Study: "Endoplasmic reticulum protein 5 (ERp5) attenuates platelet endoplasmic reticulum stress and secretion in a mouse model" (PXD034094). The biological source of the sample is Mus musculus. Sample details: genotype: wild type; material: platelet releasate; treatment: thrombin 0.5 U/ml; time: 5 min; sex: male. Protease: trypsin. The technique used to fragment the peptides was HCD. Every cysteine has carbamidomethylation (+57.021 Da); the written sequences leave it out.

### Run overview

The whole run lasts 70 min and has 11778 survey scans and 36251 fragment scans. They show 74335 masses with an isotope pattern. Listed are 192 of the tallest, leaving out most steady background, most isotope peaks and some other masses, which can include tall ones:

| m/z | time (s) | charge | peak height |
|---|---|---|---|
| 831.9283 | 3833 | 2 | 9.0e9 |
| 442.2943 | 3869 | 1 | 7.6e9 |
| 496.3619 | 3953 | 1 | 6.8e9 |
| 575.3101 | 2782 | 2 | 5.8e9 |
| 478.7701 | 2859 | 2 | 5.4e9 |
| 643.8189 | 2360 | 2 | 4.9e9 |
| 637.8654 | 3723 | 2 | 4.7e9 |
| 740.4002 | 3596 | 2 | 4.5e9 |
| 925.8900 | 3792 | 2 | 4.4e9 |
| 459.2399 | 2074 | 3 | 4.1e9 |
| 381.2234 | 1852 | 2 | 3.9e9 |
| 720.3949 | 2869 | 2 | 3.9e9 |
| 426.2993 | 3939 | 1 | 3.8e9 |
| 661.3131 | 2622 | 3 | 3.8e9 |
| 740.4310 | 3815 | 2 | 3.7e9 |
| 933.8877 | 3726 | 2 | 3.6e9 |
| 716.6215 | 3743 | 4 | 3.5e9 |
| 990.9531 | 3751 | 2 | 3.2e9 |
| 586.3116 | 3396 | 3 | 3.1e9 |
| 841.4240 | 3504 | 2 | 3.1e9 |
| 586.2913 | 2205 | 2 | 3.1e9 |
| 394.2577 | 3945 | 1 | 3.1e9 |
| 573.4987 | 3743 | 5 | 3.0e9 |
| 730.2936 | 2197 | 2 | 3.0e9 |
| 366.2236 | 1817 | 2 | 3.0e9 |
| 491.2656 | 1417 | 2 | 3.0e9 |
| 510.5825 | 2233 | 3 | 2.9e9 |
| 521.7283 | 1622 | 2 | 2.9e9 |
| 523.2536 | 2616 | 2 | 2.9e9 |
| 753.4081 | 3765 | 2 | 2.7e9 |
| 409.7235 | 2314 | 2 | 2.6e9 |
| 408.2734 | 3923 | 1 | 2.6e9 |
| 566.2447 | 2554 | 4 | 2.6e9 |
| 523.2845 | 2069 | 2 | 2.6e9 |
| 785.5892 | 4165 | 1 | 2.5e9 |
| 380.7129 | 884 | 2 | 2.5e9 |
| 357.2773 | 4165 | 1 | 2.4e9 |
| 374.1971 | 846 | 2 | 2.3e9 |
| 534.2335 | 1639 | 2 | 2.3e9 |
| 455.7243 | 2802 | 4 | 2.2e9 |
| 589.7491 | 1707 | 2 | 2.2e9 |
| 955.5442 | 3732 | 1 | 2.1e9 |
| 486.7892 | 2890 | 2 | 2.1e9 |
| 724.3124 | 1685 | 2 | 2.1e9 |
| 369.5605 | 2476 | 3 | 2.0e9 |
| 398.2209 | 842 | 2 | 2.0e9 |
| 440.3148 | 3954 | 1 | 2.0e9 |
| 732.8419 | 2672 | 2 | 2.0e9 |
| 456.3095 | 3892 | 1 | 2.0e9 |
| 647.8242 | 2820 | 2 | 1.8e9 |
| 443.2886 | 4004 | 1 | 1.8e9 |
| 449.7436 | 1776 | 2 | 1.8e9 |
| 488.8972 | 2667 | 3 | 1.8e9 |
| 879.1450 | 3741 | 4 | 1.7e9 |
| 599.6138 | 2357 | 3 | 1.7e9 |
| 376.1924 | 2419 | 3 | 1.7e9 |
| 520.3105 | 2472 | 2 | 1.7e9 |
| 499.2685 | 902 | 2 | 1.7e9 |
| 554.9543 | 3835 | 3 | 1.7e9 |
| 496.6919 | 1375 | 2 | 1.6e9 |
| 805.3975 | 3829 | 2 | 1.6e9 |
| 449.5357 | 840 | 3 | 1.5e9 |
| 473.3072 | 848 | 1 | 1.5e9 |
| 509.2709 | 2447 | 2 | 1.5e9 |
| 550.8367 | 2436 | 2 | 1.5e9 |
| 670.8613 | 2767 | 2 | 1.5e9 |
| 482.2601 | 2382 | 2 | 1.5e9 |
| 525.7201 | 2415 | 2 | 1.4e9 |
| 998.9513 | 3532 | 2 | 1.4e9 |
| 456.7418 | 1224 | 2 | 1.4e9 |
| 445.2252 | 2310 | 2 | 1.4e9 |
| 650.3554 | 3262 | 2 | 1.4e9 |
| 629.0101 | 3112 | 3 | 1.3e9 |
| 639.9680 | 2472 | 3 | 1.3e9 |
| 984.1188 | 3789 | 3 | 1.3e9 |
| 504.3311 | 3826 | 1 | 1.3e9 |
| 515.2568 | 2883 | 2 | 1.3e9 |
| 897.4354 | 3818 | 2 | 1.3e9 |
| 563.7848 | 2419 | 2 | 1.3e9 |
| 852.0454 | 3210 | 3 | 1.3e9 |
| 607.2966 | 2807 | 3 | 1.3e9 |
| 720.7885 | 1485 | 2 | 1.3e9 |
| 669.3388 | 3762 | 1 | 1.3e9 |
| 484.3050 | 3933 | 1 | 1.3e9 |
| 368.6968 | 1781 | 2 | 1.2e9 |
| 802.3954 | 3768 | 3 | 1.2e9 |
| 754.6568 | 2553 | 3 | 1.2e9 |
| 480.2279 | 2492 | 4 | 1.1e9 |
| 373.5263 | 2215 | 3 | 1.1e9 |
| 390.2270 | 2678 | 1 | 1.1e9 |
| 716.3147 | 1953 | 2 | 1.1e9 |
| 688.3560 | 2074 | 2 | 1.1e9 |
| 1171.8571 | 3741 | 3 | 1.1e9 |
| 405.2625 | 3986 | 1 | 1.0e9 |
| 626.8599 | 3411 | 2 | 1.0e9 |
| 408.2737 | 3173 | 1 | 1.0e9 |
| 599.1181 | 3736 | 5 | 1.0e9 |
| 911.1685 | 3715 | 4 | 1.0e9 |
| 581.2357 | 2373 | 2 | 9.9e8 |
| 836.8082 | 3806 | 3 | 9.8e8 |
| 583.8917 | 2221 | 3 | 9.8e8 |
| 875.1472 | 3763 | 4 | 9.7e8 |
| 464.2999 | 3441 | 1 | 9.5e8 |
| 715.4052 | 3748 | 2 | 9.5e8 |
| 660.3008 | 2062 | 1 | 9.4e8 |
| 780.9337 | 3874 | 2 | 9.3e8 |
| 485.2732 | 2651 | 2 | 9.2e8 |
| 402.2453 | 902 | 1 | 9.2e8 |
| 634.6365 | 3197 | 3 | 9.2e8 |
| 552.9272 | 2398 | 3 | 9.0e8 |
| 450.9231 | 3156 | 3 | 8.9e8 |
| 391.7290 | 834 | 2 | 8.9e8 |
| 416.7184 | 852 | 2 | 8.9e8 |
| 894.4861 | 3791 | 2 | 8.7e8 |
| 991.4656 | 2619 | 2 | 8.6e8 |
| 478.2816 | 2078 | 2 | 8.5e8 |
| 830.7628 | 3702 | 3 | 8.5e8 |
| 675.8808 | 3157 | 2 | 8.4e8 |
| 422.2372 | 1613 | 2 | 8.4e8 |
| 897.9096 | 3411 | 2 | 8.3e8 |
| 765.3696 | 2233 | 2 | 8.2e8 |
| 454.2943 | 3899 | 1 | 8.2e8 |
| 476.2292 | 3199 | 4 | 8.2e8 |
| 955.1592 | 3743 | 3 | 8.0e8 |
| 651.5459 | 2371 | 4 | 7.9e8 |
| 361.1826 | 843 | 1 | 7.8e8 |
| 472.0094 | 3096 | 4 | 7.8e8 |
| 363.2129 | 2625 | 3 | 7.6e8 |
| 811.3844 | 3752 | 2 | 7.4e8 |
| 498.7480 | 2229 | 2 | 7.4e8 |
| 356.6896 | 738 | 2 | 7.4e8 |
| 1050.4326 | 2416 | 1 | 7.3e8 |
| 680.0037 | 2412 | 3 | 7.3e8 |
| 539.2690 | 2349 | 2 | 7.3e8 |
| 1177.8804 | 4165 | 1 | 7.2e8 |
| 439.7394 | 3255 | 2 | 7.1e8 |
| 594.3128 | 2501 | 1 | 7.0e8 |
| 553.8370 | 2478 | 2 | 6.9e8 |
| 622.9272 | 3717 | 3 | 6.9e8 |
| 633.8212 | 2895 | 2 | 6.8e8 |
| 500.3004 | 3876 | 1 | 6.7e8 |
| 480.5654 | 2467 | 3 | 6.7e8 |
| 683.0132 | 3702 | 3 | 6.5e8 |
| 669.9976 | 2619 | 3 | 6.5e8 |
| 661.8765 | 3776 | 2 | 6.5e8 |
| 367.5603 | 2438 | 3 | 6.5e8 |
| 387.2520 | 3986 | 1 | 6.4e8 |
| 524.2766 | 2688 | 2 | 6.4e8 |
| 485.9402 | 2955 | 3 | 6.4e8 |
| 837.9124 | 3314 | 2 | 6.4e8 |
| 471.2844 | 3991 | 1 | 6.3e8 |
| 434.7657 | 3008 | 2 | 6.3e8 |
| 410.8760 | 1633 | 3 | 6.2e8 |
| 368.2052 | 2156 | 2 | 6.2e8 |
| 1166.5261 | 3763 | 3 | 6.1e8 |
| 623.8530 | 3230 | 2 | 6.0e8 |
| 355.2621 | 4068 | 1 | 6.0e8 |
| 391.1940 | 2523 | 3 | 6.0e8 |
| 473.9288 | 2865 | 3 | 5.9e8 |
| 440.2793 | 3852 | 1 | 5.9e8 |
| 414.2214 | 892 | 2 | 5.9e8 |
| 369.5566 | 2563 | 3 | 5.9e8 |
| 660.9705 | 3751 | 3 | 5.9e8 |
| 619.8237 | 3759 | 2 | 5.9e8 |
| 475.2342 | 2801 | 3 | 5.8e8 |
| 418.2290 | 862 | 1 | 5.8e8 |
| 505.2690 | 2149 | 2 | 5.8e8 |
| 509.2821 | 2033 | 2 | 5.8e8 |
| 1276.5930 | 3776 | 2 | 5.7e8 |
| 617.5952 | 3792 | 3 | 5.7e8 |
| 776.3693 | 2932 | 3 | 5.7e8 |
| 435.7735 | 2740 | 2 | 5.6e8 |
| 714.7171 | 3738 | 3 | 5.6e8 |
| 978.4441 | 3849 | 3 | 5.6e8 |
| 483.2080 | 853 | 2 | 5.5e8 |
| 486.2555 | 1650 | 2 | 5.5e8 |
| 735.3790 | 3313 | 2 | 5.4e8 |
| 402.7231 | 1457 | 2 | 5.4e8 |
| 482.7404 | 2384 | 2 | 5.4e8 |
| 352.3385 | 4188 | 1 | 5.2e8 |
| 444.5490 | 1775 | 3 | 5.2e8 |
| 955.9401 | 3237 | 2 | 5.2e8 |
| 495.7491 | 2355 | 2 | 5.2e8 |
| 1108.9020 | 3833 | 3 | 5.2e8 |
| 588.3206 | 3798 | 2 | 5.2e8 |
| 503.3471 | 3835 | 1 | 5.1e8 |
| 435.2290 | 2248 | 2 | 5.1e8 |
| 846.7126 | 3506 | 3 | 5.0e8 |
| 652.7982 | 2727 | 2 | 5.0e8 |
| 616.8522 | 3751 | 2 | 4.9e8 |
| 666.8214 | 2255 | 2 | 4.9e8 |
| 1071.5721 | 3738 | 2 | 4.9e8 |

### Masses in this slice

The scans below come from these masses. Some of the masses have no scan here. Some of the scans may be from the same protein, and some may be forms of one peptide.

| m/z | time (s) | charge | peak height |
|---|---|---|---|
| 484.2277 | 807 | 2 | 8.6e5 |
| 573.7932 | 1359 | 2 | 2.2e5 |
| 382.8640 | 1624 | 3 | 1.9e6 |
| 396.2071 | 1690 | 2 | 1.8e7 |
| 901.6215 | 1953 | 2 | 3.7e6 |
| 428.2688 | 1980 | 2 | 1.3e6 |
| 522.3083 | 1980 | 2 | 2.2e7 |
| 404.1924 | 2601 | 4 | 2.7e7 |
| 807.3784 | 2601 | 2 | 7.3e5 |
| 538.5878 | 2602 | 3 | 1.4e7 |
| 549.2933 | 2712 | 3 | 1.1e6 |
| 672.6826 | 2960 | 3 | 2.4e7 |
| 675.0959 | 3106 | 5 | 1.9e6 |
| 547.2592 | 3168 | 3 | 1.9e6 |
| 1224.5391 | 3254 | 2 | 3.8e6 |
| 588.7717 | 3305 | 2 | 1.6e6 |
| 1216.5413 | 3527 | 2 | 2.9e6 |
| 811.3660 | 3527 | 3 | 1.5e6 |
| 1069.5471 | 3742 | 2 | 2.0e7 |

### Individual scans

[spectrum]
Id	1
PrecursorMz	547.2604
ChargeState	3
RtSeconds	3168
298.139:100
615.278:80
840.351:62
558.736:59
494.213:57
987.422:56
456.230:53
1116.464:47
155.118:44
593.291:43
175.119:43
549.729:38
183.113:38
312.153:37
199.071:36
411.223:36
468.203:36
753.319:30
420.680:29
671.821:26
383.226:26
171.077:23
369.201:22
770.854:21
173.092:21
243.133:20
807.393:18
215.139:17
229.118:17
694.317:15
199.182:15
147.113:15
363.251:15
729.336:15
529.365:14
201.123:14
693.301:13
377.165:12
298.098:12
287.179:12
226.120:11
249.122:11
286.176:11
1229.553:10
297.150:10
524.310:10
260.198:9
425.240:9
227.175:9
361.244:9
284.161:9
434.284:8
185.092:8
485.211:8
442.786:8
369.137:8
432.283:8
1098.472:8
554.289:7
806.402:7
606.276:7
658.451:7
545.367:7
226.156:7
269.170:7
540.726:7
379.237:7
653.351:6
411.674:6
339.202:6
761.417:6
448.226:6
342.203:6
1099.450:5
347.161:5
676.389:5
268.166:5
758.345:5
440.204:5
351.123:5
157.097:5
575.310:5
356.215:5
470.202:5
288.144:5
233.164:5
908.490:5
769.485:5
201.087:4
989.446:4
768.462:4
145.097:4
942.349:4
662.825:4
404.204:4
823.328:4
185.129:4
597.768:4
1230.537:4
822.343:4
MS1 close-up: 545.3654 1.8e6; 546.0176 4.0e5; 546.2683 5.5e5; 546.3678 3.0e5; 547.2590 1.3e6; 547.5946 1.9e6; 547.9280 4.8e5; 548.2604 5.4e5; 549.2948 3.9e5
Peptide: (+26)-VGDLLEFSCHSGHR (confidence 50%)
Protein: Complement factor H (Cfh, P06909), if the peptide is right
Peak identities: {"155.118": "a2", "175.119": "y1", "183.113": "b2", "199.182": "LL-CO internal", "201.123": "DL-CO internal", "215.139": "LE-CO internal", "227.175": "LL internal", "229.118": "DL internal", "243.133": "LE internal", "288.144": "y5-H2O²⁺", "297.150": "y5²⁺", "298.098": "CH internal", "298.139": "b3", "342.203": "DLL internal", "356.215": "LLE internal", "369.201": "y3", "377.165": "y6²⁺", "383.226": "a4", "411.223": "b4", "411.674": "y7-H2O²⁺", "420.680": "y7²⁺", "456.230": "y4", "485.211": "y8-H2O²⁺", "494.213": "y8²⁺", "524.310": "b5", "549.729": "y9-H2O²⁺", "558.736": "y9²⁺", "593.291": "y5", "606.276": "y10-H2O²⁺", "615.278": "y10²⁺", "653.351": "b6", "671.821": "y11²⁺", "729.336": "y12²⁺", "753.319": "y6", "822.343": "y7-H2O", "823.328": "y7-NH3", "840.351": "y7", "987.422": "y8", "1116.464": "y9", "1229.553": "y10"}

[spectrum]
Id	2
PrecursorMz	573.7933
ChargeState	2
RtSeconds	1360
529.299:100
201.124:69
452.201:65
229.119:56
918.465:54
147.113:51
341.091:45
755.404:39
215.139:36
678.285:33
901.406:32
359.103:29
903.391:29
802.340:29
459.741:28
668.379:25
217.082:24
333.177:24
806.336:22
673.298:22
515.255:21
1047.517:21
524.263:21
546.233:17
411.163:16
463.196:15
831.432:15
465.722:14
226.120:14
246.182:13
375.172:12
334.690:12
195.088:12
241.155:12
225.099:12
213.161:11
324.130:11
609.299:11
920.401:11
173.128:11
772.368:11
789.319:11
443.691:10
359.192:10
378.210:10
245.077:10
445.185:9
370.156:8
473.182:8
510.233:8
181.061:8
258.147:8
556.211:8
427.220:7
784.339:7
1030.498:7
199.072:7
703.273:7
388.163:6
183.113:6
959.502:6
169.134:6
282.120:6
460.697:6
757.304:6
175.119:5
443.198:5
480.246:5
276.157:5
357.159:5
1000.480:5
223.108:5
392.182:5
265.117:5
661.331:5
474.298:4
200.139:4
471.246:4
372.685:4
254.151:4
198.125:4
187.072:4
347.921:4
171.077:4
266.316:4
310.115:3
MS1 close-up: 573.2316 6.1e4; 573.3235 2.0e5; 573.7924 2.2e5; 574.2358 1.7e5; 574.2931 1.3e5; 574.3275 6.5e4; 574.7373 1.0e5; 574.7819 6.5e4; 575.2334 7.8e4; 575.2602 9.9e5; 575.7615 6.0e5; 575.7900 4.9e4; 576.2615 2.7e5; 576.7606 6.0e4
Peptide: VEYSHGEVVK (confidence 99%)
Protein: Complement factor H (Cfh, P06909)
Peak identities: {"147.113": "y1", "201.124": "a2", "229.119": "b2", "246.182": "y2", "282.120": "SHG internal", "324.130": "HGE internal", "334.690": "y6²⁺", "370.156": "YSH-H2O internal", "378.210": "y7²⁺", "388.163": "YSH internal", "392.182": "b3", "411.163": "SHGE internal", "445.185": "YSHG internal", "459.741": "y8²⁺", "474.298": "y4", "515.255": "y9-H2O²⁺", "524.263": "y9²⁺", "668.379": "y6", "673.298": "b6", "755.404": "y7", "784.339": "b7-H2O", "802.340": "b7", "901.406": "b8", "918.465": "y8", "1000.480": "b9", "1030.498": "y9-NH3", "1047.517": "y9"}

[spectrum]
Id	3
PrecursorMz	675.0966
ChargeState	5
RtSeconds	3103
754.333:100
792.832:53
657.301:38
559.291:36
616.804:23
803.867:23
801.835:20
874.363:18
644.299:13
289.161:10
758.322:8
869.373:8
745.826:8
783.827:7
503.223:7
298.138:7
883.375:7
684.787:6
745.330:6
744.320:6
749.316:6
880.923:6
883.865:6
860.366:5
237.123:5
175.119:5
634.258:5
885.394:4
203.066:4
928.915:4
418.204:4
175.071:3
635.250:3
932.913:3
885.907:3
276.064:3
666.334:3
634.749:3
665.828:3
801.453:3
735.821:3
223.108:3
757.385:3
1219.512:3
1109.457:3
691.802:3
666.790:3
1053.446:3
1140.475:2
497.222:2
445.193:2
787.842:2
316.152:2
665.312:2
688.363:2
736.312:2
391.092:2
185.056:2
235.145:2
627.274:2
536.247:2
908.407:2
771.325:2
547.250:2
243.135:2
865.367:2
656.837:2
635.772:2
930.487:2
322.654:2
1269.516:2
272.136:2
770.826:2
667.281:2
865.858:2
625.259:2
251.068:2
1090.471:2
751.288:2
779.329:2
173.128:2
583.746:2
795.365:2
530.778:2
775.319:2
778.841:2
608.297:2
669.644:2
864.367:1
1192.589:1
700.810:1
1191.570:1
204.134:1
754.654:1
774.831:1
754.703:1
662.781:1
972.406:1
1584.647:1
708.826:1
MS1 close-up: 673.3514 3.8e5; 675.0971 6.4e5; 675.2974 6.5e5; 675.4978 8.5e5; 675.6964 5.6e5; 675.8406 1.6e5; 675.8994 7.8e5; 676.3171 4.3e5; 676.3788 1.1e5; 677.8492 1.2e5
Peptide: DSIESSSHEHGTTFSYVCDDGFRIPEENR (confidence 99%)
Protein: Complement factor H (Cfh, P06909)
Peak identities: {"175.071": "a2", "175.119": "y1", "185.056": "b2-H2O", "203.066": "b2", "243.135": "IE internal", "272.136": "y2-NH3", "276.064": "CD internal", "289.161": "y2", "298.138": "b3-H2O", "316.152": "b3", "322.654": "y5²⁺", "391.092": "CDD internal", "418.204": "y3", "445.193": "b4", "503.223": "y12³⁺", "530.778": "y8²⁺", "536.247": "y13³⁺", "547.250": "y4", "559.291": "y9²⁺", "583.746": "b11²⁺", "608.297": "y10-NH3²⁺", "616.804": "y10²⁺", "625.259": "b12-H2O²⁺", "627.274": "y5-NH3", "634.258": "b12²⁺", "644.299": "y5", "665.312": "y11-H2O²⁺", "684.787": "b13²⁺", "745.330": "y12-H2O²⁺", "745.826": "y12-NH3²⁺", "749.316": "b14-H2O²⁺", "754.333": "y12²⁺", "757.385": "y6", "758.322": "b14²⁺", "792.832": "b15-H2O²⁺", "795.365": "y13-NH3²⁺", "801.835": "b15²⁺", "803.867": "y13²⁺", "874.363": "b16-H2O²⁺", "883.375": "b16²⁺", "885.394": "y14²⁺", "928.915": "y15²⁺", "932.913": "b17²⁺", "1109.457": "b10", "1584.647": "b15-H2O"}

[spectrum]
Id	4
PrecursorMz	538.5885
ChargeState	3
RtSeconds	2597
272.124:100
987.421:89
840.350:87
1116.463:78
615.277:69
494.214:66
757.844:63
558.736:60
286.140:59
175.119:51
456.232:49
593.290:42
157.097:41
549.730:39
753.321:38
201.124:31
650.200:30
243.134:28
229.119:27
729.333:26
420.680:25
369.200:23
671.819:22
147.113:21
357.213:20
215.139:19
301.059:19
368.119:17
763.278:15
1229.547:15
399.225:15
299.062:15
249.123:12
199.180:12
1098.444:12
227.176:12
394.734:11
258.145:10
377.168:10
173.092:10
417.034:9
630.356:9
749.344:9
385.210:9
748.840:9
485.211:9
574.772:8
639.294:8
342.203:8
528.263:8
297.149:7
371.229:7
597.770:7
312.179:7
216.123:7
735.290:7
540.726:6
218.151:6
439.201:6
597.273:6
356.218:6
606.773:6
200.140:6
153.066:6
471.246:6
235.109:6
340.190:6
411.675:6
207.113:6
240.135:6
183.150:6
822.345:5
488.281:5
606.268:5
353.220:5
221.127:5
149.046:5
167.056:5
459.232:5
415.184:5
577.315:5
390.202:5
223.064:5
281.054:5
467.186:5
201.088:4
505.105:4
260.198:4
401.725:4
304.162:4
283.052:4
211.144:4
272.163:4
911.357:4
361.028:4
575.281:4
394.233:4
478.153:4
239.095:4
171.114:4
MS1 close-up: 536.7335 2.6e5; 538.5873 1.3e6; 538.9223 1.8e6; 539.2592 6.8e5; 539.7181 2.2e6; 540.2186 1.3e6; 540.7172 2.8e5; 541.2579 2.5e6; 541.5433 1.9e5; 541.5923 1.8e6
Peptide: VGDLLEFSCHSGHR (confidence 99%)
Protein: Complement factor H (Cfh, P06909)
Peak identities: {"157.097": "b2", "175.119": "y1", "199.180": "LL-CO internal", "201.124": "DL-CO internal", "207.113": "FS-CO internal", "215.139": "LE-CO internal", "227.176": "LL internal", "229.119": "DL internal", "235.109": "FS internal", "243.134": "LE internal", "272.124": "b3", "286.140": "GDL internal", "297.149": "y5²⁺", "312.179": "y2", "342.203": "DLL internal", "356.218": "LLE internal", "357.213": "a4", "369.200": "y3", "377.168": "y6²⁺", "385.210": "b4", "390.202": "LEF internal", "399.225": "GDLL internal", "411.675": "y7-H2O²⁺", "420.680": "y7²⁺", "439.201": "y4-NH3", "456.232": "y4", "471.246": "DLLE internal", "485.211": "y8-H2O²⁺", "494.214": "y8²⁺", "549.730": "y9-H2O²⁺", "558.736": "y9²⁺", "575.281": "y5-H2O", "593.290": "y5", "606.268": "y10-H2O²⁺", "606.773": "y10-H2O²⁺ 13C", "615.277": "y10²⁺", "671.819": "y11²⁺", "729.333": "y12²⁺", "748.840": "y13-H2O²⁺", "749.344": "y13-H2O²⁺ 13C", "753.321": "y6", "757.844": "y13²⁺", "822.345": "y7-H2O", "840.350": "y7", "987.421": "y8", "1098.444": "y9-H2O", "1116.463": "y9", "1229.547": "y10"}

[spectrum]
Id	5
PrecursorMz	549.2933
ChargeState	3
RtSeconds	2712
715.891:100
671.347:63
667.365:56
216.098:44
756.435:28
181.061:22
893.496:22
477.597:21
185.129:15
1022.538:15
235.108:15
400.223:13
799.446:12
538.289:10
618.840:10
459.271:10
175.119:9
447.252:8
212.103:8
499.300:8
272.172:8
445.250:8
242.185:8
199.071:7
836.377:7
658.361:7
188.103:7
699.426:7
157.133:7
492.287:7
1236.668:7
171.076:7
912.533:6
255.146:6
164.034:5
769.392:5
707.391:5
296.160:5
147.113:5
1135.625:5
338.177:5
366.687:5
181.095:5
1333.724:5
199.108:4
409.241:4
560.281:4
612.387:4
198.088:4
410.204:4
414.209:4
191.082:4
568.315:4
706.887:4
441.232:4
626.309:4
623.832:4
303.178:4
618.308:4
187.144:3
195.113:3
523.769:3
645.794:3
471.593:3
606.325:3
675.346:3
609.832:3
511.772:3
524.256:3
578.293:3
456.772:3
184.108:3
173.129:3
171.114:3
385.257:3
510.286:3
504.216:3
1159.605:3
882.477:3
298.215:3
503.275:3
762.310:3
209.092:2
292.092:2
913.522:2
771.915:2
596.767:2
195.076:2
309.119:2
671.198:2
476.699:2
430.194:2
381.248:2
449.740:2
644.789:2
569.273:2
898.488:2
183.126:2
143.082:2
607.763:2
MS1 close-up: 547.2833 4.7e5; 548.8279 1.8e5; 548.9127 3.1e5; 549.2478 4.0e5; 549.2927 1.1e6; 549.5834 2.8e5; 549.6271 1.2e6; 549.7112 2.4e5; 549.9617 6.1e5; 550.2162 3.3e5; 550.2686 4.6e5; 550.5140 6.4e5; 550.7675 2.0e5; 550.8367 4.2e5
Peptide: SQPPTIEHGSINLPR (confidence 99%)
Protein: Complement factor H (Cfh, P06909)
Peak identities: {"171.114": "PT-CO internal", "175.119": "y1", "188.103": "a2", "195.113": "PP internal", "198.088": "b2-H2O", "199.071": "b2-NH3", "199.108": "PT internal", "216.098": "b2", "255.146": "y2-NH3", "272.172": "y2", "296.160": "PPT internal", "385.257": "y3", "410.204": "b4", "441.232": "PTIE internal", "445.250": "y12³⁺", "447.252": "y8²⁺", "477.597": "y13³⁺", "499.300": "y4", "511.772": "y9²⁺", "538.289": "PPTIE internal", "568.315": "y10²⁺", "578.293": "PTIEH internal", "606.325": "b6-H2O", "609.832": "y11-H2O²⁺", "612.387": "y5", "618.840": "y11²⁺", "658.361": "y12-H2O²⁺", "667.365": "y12²⁺", "675.346": "PPTIEH internal", "706.887": "y13-H2O²⁺", "707.391": "y13-H2O²⁺ 13C", "715.891": "y13²⁺", "756.435": "y7", "893.496": "y8", "1022.538": "y9", "1135.625": "y10", "1236.668": "y11", "1333.724": "y12"}

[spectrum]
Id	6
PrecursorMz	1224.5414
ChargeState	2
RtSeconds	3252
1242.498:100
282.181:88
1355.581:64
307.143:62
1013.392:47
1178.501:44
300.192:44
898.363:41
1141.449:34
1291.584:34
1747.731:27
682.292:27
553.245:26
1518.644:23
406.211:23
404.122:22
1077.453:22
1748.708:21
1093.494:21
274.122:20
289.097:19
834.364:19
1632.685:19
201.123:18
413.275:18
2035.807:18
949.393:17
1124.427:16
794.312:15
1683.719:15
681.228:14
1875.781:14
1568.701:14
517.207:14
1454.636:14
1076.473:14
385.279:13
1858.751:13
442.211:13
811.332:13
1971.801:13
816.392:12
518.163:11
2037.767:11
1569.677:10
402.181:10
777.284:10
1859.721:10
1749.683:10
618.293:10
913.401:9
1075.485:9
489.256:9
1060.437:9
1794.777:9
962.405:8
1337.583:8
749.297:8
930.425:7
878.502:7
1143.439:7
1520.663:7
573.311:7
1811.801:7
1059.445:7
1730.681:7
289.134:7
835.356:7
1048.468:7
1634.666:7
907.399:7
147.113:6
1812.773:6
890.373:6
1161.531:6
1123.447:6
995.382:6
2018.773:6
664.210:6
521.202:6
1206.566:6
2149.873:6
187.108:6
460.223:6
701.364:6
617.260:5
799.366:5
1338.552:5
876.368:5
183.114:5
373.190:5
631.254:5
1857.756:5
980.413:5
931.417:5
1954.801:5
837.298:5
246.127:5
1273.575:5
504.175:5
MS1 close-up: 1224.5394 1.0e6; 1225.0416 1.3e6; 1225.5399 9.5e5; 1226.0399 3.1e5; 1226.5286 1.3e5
Peptide: LSVLCQDNYLTQDSEEM(ox)VCK (confidence 99%)
Protein: Complement factor H (Cfh, P06909)
Peak identities: {"147.113": "y1", "183.114": "b2-H2O", "187.108": "SV internal", "201.123": "b2", "246.127": "LC-CO internal", "274.122": "LC internal", "282.181": "b3-H2O", "289.097": "CQ internal", "289.134": "y2-H2O", "300.192": "b3", "307.143": "y2", "373.190": "VLC internal", "385.279": "a4", "402.181": "LCQ internal", "404.122": "CQD internal", "406.211": "y3", "413.275": "b4", "460.223": "SVLC internal", "517.207": "LCQD internal", "518.163": "CQDN internal", "521.202": "QDNY internal", "553.245": "y4", "573.311": "b5", "618.293": "y5-CH4SO", "682.292": "y5", "701.364": "b6", "794.312": "y6-NH3", "799.366": "b7-NH3", "811.332": "y6", "816.392": "b7", "834.364": "y7-CH4SO", "898.363": "y7", "913.401": "b8-NH3", "949.393": "y8-CH4SO", "995.382": "y8-H2O", "1013.392": "y8", "1075.485": "b9-H2O", "1076.473": "b9-NH3", "1077.453": "y9-CH4SO", "1093.494": "b9", "1123.447": "y9-H2O", "1124.427": "y9-NH3", "1141.449": "y9", "1178.501": "y10-CH4SO", "1242.498": "y10", "1291.584": "y11-CH4SO", "1337.583": "y11-H2O", "1338.552": "y11-NH3", "1355.581": "y11", "1518.644": "y12", "1632.685": "y13", "1683.719": "y14-CH4SO", "1730.681": "y14-NH3", "1857.756": "y15-H2O", "1858.751": "y15-NH3", "1875.781": "y15", "1971.801": "y16-CH4SO", "2018.773": "y16-NH3", "2035.807": "y16"}

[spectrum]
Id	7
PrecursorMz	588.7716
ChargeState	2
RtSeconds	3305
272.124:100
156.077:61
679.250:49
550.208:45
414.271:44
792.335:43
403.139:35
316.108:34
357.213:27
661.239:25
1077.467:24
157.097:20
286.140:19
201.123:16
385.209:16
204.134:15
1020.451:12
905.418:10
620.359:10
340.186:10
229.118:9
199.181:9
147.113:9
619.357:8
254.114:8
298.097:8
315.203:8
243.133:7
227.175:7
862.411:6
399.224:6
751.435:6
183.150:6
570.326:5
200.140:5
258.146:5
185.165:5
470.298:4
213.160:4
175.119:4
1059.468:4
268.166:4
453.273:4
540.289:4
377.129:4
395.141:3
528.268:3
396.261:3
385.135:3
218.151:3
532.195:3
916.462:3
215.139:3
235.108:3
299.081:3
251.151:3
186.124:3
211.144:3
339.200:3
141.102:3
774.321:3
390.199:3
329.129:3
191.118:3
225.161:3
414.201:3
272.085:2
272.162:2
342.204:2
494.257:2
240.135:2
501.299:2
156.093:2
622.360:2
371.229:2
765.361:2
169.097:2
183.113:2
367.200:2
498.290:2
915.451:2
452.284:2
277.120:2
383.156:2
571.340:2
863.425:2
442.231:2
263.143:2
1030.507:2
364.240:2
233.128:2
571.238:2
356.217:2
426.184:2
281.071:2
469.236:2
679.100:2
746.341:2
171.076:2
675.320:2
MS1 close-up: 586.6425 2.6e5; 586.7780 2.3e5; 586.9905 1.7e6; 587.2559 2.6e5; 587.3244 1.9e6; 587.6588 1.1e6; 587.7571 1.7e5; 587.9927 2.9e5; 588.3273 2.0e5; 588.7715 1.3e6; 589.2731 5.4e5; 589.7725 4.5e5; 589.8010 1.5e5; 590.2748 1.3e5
Compared with scan 4, this peptide measures about 437.22 Da lighter. The peaks in common include scan 4's b2, b3 and b4. Moved by the same mass: scan 4's y5 to 156.077 (y1 here), y6 to 316.108 (y2 here), y7 to 403.139 (y3 here), y8 to 550.208 (y4 here), y9 to 679.250 (y5 here).
Peptide: VGDLLEFSCH (confidence 99%)
Protein: Complement factor H (Cfh, P06909)
Peak identities: {"156.077": "y1", "157.097": "b2", "199.181": "LL-CO internal", "201.123": "DL-CO internal", "215.139": "LE-CO internal", "227.175": "LL internal", "229.118": "DL internal", "235.108": "FS internal", "243.133": "LE internal", "254.114": "b3-H2O", "272.124": "b3", "277.120": "EF internal", "286.140": "GDL internal", "298.097": "y2-H2O", "316.108": "y2", "342.204": "DLL internal", "356.217": "LLE internal", "357.213": "a4", "367.200": "b4-H2O", "377.129": "FSC-H2O internal", "385.209": "b4", "390.199": "LEF internal", "395.141": "FSC internal", "399.224": "GDLL internal", "403.139": "y3", "470.298": "a5", "498.290": "b5", "532.195": "y4-H2O", "550.208": "y4", "661.239": "y5-H2O", "679.250": "y5", "774.321": "y6-H2O", "792.335": "y6", "905.418": "y7", "1020.451": "y8", "1077.467": "y9"}

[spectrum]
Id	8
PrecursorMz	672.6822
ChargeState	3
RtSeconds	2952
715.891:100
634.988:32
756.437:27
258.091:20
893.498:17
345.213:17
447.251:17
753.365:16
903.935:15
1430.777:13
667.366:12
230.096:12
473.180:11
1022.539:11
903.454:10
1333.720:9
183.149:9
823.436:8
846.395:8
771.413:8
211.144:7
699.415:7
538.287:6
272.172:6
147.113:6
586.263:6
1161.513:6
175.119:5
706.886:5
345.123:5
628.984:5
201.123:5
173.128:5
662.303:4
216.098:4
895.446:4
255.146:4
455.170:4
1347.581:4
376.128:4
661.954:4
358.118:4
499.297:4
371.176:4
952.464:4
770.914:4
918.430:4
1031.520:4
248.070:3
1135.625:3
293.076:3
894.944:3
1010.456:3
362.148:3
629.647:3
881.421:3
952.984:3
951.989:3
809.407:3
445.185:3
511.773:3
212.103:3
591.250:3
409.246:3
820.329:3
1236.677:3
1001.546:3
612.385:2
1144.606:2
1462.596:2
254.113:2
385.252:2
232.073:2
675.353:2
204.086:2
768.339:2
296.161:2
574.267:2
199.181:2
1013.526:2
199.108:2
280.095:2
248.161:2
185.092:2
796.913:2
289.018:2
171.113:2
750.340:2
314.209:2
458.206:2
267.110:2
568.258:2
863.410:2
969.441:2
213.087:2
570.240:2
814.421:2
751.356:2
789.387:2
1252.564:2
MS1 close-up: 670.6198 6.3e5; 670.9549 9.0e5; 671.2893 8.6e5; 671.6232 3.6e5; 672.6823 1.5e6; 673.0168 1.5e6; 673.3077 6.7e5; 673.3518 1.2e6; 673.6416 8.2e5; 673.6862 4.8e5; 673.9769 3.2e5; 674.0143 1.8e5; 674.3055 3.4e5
Against scan 5, this peptide measures about 370.17 Da heavier. The peaks in common include scan 5's y8²⁺, y9, y9²⁺, y10, y11, y12, y12²⁺ and y13²⁺. Moved by the same mass: that scan's b2 to 586.263 (b5 here).
Peptide: IPCSQPPTIEHGSINLPR (confidence 99%)
Protein: Complement factor H (Cfh, P06909)
Peak identities: {"171.113": "PT-CO internal", "173.128": "SI-CO internal", "175.119": "y1", "183.149": "a2", "199.108": "PT internal", "201.123": "SI internal", "211.144": "b2", "216.098": "SQ internal", "230.096": "PC-CO internal", "248.070": "CS internal", "255.146": "y2-NH3", "258.091": "PC internal", "267.110": "EH internal", "272.172": "y2", "296.161": "PPT internal", "345.123": "PCS internal", "358.118": "CSQ-H2O internal", "371.176": "b3", "376.128": "CSQ internal", "385.252": "y3", "409.246": "PPTI internal", "447.251": "y8²⁺", "458.206": "b4", "473.180": "PCSQ internal", "499.297": "y4", "511.773": "y9²⁺", "538.287": "PPTIE internal", "568.258": "b5-H2O", "586.263": "b5", "612.385": "y5", "634.988": "y17³⁺", "667.366": "y12²⁺", "699.415": "y6", "706.886": "y13-H2O²⁺", "715.891": "y13²⁺", "756.437": "y7", "770.914": "y14-H2O²⁺", "771.413": "y14-NH3²⁺", "823.436": "y15²⁺", "863.410": "b8-H2O", "881.421": "b8", "893.498": "y8", "894.944": "y16-NH3²⁺", "895.446": "y16-NH3²⁺ 13C", "903.454": "y16²⁺", "1022.539": "y9", "1135.625": "y10", "1236.677": "y11", "1333.720": "y12", "1430.777": "y13"}

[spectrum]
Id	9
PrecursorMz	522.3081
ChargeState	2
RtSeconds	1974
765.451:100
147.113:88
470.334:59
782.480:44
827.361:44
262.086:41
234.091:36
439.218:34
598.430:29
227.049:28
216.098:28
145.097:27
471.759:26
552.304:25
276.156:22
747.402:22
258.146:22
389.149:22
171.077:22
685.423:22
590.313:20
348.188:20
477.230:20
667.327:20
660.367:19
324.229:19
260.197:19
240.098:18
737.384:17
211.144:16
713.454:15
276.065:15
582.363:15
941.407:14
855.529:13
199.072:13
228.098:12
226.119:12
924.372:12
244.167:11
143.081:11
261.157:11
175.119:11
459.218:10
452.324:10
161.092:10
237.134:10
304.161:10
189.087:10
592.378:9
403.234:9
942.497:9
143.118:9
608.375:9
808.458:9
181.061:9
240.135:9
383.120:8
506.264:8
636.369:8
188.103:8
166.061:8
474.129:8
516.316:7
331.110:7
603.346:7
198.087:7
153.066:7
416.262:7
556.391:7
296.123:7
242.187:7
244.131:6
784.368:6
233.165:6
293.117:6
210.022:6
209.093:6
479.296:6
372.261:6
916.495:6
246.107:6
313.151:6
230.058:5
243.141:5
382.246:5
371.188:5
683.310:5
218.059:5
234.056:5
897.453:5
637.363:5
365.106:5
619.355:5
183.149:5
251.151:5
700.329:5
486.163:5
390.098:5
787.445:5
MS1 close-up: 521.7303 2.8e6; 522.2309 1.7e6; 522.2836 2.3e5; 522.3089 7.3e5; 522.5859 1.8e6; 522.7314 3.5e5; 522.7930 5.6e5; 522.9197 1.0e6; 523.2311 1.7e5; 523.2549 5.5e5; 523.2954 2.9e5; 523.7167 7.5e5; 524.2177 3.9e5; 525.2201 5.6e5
Peptide: STGIEAIKPK (confidence 80%)
Protein: Complement factor H (Cfh, P06909), if the peptide is right
Peak identities: {"147.113": "y1", "161.092": "a2", "171.077": "b2-H2O", "189.087": "b2", "228.098": "b3-H2O", "244.167": "y2", "246.107": "b3", "372.261": "y3", "685.423": "y6", "855.529": "y8"}
Likely also present: TNCDLYEK, 2+, precursor 521.73. Ions: b2 216.098, y2 276.156, y3 439.218, y4 552.304, y5 667.327, y6 827.361, y7 941.407

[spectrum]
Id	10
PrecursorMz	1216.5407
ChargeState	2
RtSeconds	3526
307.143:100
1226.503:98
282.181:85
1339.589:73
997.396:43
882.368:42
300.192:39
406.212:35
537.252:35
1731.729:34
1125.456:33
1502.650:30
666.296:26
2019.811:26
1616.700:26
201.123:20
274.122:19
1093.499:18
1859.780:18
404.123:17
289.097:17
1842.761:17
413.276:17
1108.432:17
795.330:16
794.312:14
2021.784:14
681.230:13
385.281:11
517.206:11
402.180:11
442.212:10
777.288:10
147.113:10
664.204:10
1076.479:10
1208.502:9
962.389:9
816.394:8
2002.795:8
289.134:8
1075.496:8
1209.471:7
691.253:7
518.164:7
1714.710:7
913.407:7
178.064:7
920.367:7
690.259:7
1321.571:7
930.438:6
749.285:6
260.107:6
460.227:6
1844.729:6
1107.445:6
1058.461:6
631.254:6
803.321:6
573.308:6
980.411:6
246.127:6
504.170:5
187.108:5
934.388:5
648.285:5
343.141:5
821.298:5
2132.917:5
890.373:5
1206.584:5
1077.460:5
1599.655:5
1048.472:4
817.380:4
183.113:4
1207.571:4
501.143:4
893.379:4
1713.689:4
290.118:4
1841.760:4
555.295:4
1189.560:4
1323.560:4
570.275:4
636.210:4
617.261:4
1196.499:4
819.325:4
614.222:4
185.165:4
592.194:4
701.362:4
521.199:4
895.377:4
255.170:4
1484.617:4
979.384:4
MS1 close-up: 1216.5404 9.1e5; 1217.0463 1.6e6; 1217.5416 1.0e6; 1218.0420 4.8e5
Against scan 6, the neutral mass is about 16.00 Da lighter. Recurring here: scan 6's b4, b5, b6, b7, b9, y1, y2 and y3. Moved by the same mass: that scan's y4 to 537.252, y5 to 666.296, y6 to 795.330, y7 to 882.368, y8 to 997.396.
Peptide: LSVLCQDNYLTQDSEEMVCK (confidence 99%)
Protein: Complement factor H (Cfh, P06909)
Peak identities: {"147.113": "y1", "183.113": "b2-H2O", "187.108": "SV internal", "201.123": "b2", "246.127": "LC-CO internal", "260.107": "VC internal", "274.122": "LC internal", "282.181": "b3-H2O", "289.097": "CQ internal", "289.134": "y2-H2O", "290.118": "y2-NH3", "300.192": "b3", "307.143": "y2", "385.281": "a4", "402.180": "LCQ internal", "404.123": "CQD internal", "406.212": "y3", "413.276": "b4", "517.206": "LCQD internal", "518.164": "CQDN internal", "521.199": "QDNY internal", "537.252": "y4", "555.295": "b5-H2O", "573.308": "b5", "648.285": "y5-H2O", "666.296": "y5", "701.362": "b6", "795.330": "y6", "816.394": "b7", "882.368": "y7", "913.407": "b8-NH3", "930.438": "b8", "979.384": "y8-H2O", "997.396": "y8", "1075.496": "b9-H2O", "1076.479": "b9-NH3", "1093.499": "b9", "1107.445": "y9-H2O", "1108.432": "y9-NH3", "1125.456": "y9", "1189.560": "b10-NH3", "1206.584": "b10", "1208.502": "y10-H2O", "1209.471": "y10-NH3", "1226.503": "y10", "1321.571": "y11-H2O", "1339.589": "y11", "1502.650": "y12", "1599.655": "y13-NH3", "1616.700": "y13", "1731.729": "y14", "1841.760": "y15-H2O", "1842.761": "y15-NH3", "1859.780": "y15", "2002.795": "y16-NH3", "2019.811": "y16"}

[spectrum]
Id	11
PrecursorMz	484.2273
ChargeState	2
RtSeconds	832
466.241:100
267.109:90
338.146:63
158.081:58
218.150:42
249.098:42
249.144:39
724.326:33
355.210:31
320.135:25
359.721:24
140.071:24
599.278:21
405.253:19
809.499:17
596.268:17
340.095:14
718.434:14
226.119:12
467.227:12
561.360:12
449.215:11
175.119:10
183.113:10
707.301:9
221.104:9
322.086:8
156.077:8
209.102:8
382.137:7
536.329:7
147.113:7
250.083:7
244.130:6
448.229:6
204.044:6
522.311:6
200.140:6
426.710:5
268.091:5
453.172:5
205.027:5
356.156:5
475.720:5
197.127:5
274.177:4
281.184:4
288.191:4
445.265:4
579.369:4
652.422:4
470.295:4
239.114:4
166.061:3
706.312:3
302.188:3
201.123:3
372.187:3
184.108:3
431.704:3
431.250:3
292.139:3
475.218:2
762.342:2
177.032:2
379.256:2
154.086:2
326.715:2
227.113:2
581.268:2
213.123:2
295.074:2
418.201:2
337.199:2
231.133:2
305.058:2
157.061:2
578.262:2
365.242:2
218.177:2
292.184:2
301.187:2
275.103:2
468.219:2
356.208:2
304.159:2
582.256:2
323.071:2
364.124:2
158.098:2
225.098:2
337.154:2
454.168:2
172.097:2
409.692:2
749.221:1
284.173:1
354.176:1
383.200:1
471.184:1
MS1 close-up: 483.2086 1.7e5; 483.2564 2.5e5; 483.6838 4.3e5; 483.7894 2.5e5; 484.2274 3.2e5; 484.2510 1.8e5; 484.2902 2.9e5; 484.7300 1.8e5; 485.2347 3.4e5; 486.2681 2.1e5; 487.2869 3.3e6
Peptide: DKQEYER (confidence 90%)
Protein: Complement factor H (Cfh, P06909)
Peak identities: {"175.119": "y1", "226.119": "b2-H2O", "244.130": "b2", "304.159": "y2", "354.176": "b3-H2O", "372.187": "b3", "418.201": "y6-NH3²⁺", "426.710": "y6²⁺", "449.215": "y3-H2O", "467.227": "y3", "475.218": "parent-H2O²⁺", "475.720": "parent-NH3²⁺", "578.262": "y4-H2O", "596.268": "y4", "706.312": "y5-H2O", "707.301": "y5-NH3", "724.326": "y5"}

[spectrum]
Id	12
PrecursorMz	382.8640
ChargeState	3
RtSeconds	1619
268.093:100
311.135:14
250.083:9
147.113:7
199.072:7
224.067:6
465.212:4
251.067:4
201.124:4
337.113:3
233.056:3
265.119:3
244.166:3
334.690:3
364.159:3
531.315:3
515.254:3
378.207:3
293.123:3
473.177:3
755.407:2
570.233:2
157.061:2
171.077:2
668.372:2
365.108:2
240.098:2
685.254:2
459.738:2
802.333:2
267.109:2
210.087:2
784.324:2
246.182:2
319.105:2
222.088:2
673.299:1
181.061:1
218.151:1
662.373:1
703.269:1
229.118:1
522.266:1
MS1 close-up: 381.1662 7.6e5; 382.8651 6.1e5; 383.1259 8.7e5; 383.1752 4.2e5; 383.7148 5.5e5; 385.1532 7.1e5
The same neutral mass as scan 2, at another charge, but 4 min later. Recurring here: scan 2's b7, y1, y2, y6, y6²⁺, y7, y7²⁺ and y8²⁺.
Peptide: VEYSHGEVVK (confidence 99%)
Protein: Complement factor H (Cfh, P06909)
Peak identities: {"147.113": "y1", "201.124": "a2", "229.118": "b2", "246.182": "y2", "334.690": "y6²⁺", "378.207": "y7²⁺", "459.738": "y8²⁺", "515.254": "y9-H2O²⁺", "531.315": "y5", "668.372": "y6", "673.299": "b6", "755.407": "y7", "784.324": "b7-H2O", "802.333": "b7"}

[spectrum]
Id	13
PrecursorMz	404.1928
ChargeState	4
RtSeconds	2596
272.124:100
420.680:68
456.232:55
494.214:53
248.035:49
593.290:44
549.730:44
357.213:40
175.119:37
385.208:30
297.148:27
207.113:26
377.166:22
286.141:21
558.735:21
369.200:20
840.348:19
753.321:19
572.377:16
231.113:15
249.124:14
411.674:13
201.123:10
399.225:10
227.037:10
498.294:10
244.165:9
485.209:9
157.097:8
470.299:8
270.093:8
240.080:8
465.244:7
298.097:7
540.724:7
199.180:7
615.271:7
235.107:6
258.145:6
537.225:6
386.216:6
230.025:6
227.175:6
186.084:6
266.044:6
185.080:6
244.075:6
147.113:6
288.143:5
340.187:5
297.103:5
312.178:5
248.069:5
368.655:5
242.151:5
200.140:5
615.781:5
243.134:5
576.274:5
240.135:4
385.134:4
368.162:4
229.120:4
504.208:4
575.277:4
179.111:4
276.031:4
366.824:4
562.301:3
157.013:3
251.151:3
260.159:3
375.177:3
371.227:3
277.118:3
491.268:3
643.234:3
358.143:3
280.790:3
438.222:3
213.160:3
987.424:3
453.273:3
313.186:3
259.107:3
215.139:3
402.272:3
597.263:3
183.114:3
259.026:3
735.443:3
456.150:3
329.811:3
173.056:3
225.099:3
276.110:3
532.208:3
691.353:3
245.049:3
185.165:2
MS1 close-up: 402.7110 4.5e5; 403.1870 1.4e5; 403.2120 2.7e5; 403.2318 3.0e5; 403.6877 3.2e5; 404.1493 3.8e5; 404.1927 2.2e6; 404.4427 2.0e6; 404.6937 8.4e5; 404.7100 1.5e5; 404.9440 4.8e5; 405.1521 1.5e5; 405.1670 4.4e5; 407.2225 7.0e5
The same neutral mass as scan 4, in a different charge state and at about the same time. The peaks in common include scan 4's y6, y6²⁺, y7, y7²⁺, y8, y8²⁺, y9²⁺ and y10²⁺.
Peptide: VGDLLEFSCHSGHR (confidence 99%)
Protein: Complement factor H (Cfh, P06909)
Peak identities: {"157.097": "b2", "173.056": "GD internal", "175.119": "y1", "199.180": "LL-CO internal", "201.123": "DL-CO internal", "207.113": "FS-CO internal", "215.139": "LE-CO internal", "225.099": "HS internal", "227.175": "LL internal", "229.120": "DL internal", "235.107": "FS internal", "243.134": "LE internal", "248.069": "SC internal", "249.124": "EF-CO internal", "259.107": "EF-H2O internal", "272.124": "b3", "277.118": "EF internal", "280.790": "y7³⁺", "286.141": "GDL internal", "288.143": "y5-H2O²⁺", "297.148": "y5²⁺", "298.097": "CH internal", "312.178": "y2", "329.811": "y8³⁺", "357.213": "a4", "368.162": "y6-H2O²⁺", "368.655": "y6-NH3²⁺", "369.200": "y3", "377.166": "y6²⁺", "385.208": "b4", "399.225": "GDLL internal", "411.674": "y7-H2O²⁺", "420.680": "y7²⁺", "438.222": "y4-H2O", "456.232": "y4", "470.299": "a5", "485.209": "y8-H2O²⁺", "494.214": "y8²⁺", "498.294": "b5", "549.730": "y9-H2O²⁺", "558.735": "y9²⁺", "575.277": "y5-H2O", "593.290": "y5", "615.271": "y10²⁺", "753.321": "y6", "840.348": "y7", "987.424": "y8"}

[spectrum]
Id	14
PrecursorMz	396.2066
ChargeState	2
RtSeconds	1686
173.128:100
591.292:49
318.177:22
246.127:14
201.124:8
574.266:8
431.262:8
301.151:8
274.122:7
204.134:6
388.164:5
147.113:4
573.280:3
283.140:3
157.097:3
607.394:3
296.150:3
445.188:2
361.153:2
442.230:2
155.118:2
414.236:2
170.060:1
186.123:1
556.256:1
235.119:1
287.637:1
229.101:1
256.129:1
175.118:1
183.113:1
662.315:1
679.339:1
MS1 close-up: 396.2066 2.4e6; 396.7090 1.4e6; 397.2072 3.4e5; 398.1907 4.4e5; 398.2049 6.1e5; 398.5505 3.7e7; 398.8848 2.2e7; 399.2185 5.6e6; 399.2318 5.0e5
Peptide: SICINGK (confidence 99%)
Protein: Complement factor H (Cfh, P06909)
Peak identities: {"147.113": "y1", "173.128": "a2", "183.113": "b2-H2O", "186.123": "y2-H2O", "201.124": "b2", "204.134": "y2", "246.127": "IC-CO internal", "274.122": "IC internal", "287.637": "y5-NH3²⁺", "296.150": "y5²⁺", "301.151": "y3-NH3", "318.177": "y3", "361.153": "b3", "388.164": "CIN internal", "414.236": "y4-NH3", "431.262": "y4", "445.188": "CING internal", "574.266": "y5-NH3", "591.292": "y5"}

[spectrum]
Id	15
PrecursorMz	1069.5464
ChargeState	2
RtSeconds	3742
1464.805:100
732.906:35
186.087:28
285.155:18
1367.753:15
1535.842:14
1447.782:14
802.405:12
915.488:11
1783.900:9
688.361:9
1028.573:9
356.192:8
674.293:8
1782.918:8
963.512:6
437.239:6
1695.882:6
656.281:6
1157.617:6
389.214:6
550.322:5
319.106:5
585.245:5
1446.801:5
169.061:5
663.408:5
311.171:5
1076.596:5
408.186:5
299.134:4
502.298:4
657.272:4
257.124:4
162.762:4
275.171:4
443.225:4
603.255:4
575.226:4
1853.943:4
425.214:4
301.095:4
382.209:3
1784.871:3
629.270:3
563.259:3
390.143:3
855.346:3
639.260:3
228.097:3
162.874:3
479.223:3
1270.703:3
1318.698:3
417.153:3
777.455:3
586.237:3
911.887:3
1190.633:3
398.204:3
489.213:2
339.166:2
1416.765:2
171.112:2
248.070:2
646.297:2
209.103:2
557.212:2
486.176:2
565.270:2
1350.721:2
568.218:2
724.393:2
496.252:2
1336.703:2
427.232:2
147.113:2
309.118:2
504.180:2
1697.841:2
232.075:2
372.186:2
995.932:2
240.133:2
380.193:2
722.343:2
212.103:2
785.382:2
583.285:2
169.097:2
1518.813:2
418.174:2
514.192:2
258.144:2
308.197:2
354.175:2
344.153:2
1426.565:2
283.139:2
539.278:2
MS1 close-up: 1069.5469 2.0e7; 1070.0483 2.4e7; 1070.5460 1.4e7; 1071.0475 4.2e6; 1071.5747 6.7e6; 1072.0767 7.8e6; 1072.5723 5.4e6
Peptide: GQVASCAPPLEILNGEINGAK (confidence 99%)
Protein: Complement factor H (Cfh, P06909)
Peak identities: {"147.113": "y1", "169.061": "b2-NH3", "169.097": "AP internal", "171.112": "VA internal", "186.087": "b2", "232.075": "CA internal", "248.070": "SC internal", "258.144": "y3-NH3", "275.171": "y3", "285.155": "b3", "301.095": "ASC-H2O internal", "308.197": "PPL internal", "319.106": "ASC internal", "339.166": "b4-NH3", "356.192": "b4", "372.186": "y4-NH3", "389.214": "y4", "390.143": "ASCA internal", "418.174": "VASC internal", "425.214": "b5-H2O", "437.239": "PPLE internal", "443.225": "b5", "502.298": "y5", "550.322": "PPLEI internal", "585.245": "b6-H2O", "603.255": "b6", "646.297": "a7", "656.281": "b7-H2O", "657.272": "b7-NH3", "663.408": "PPLEIL internal", "674.293": "b7", "688.361": "y7", "724.393": "y14-NH3²⁺", "732.906": "y14²⁺", "785.382": "y8-NH3", "802.405": "y8", "915.488": "y9", "1028.573": "y10", "1157.617": "y11", "1270.703": "y12", "1336.703": "b13", "1350.721": "y13-NH3", "1367.753": "y13", "1446.801": "y14-H2O", "1447.782": "y14-NH3", "1464.805": "y14", "1518.813": "y15-NH3", "1535.842": "y15", "1695.882": "y16", "1782.918": "y17", "1853.943": "y18"}

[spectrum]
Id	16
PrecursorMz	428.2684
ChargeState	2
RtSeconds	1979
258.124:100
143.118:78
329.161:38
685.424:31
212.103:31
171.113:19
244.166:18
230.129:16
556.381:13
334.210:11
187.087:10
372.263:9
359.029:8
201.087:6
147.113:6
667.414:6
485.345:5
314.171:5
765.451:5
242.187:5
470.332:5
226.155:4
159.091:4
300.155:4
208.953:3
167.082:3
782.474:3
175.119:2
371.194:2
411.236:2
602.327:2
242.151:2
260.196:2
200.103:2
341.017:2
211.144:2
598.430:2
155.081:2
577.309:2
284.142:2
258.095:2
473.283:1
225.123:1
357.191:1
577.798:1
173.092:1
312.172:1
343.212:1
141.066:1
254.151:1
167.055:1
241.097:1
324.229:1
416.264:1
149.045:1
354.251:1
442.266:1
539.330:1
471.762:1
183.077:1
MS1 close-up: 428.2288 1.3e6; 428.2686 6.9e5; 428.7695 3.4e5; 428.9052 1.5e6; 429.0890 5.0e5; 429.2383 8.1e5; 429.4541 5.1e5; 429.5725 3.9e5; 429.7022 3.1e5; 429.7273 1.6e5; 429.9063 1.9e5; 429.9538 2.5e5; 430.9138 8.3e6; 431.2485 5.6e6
Peptide: GIEAIKPK (confidence 99%)
Protein: Complement factor H (Cfh, P06909)
Peak identities: {"143.118": "a2", "147.113": "y1", "171.113": "b2", "173.092": "EA-CO internal", "183.077": "EA-H2O internal", "201.087": "EA internal", "226.155": "y2-H2O", "242.187": "IK internal", "244.166": "y2", "300.155": "b3", "314.171": "IEA internal", "334.210": "y6-H2O²⁺", "343.212": "y6²⁺", "354.251": "y3-H2O", "371.194": "b4", "372.263": "y3", "442.266": "EAIK internal", "485.345": "y4", "556.381": "y5", "667.414": "y6-H2O", "685.424": "y6"}

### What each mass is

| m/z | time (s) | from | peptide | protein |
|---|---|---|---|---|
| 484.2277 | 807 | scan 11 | DKQEYER | Cfh |
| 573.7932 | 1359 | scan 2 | VEYSHGEVVK | Cfh |
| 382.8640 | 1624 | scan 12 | VEYSHGEVVK | Cfh |
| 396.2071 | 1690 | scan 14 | SICINGK | Cfh |
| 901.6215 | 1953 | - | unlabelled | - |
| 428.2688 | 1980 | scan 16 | GIEAIKPK | Cfh |
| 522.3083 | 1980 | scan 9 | STGIEAIKPK (uncertain) | Cfh, if the peptide is right |
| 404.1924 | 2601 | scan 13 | VGDLLEFSCHSGHR | Cfh |
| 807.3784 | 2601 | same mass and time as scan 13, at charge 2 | VGDLLEFSCHSGHR | Cfh |
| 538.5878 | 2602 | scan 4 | VGDLLEFSCHSGHR | Cfh |
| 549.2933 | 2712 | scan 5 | SQPPTIEHGSINLPR | Cfh |
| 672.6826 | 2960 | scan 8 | IPCSQPPTIEHGSINLPR | Cfh |
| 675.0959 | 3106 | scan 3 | DSIESSSHEHGTTFSYVCDDGFRIPEENR | Cfh |
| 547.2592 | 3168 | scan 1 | (+26)-VGDLLEFSCHSGHR (only a guess) | Cfh, if the peptide is right |
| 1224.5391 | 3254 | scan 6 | LSVLCQDNYLTQDSEEM(ox)VCK | Cfh |
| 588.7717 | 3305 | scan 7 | VGDLLEFSCH | Cfh |
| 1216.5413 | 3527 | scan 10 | LSVLCQDNYLTQDSEEMVCK | Cfh |
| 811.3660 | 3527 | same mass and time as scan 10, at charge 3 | LSVLCQDNYLTQDSEEMVCK | Cfh |
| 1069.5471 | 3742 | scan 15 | GQVASCAPPLEILNGEINGAK | Cfh |

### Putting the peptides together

- Scans 2, 3, 4, 5, 6, 7, 8, 10, 11, 12, 13, 14, 15 and 16: 11 peptides of Complement factor H (Cfh, P06909). These scans cover residues 589-602, 624-644, 646-655, 759-766, 782-795, 832-851, 865-882 and 889-917 of its 1234 residues. Scans 1 and 9 may belong here too.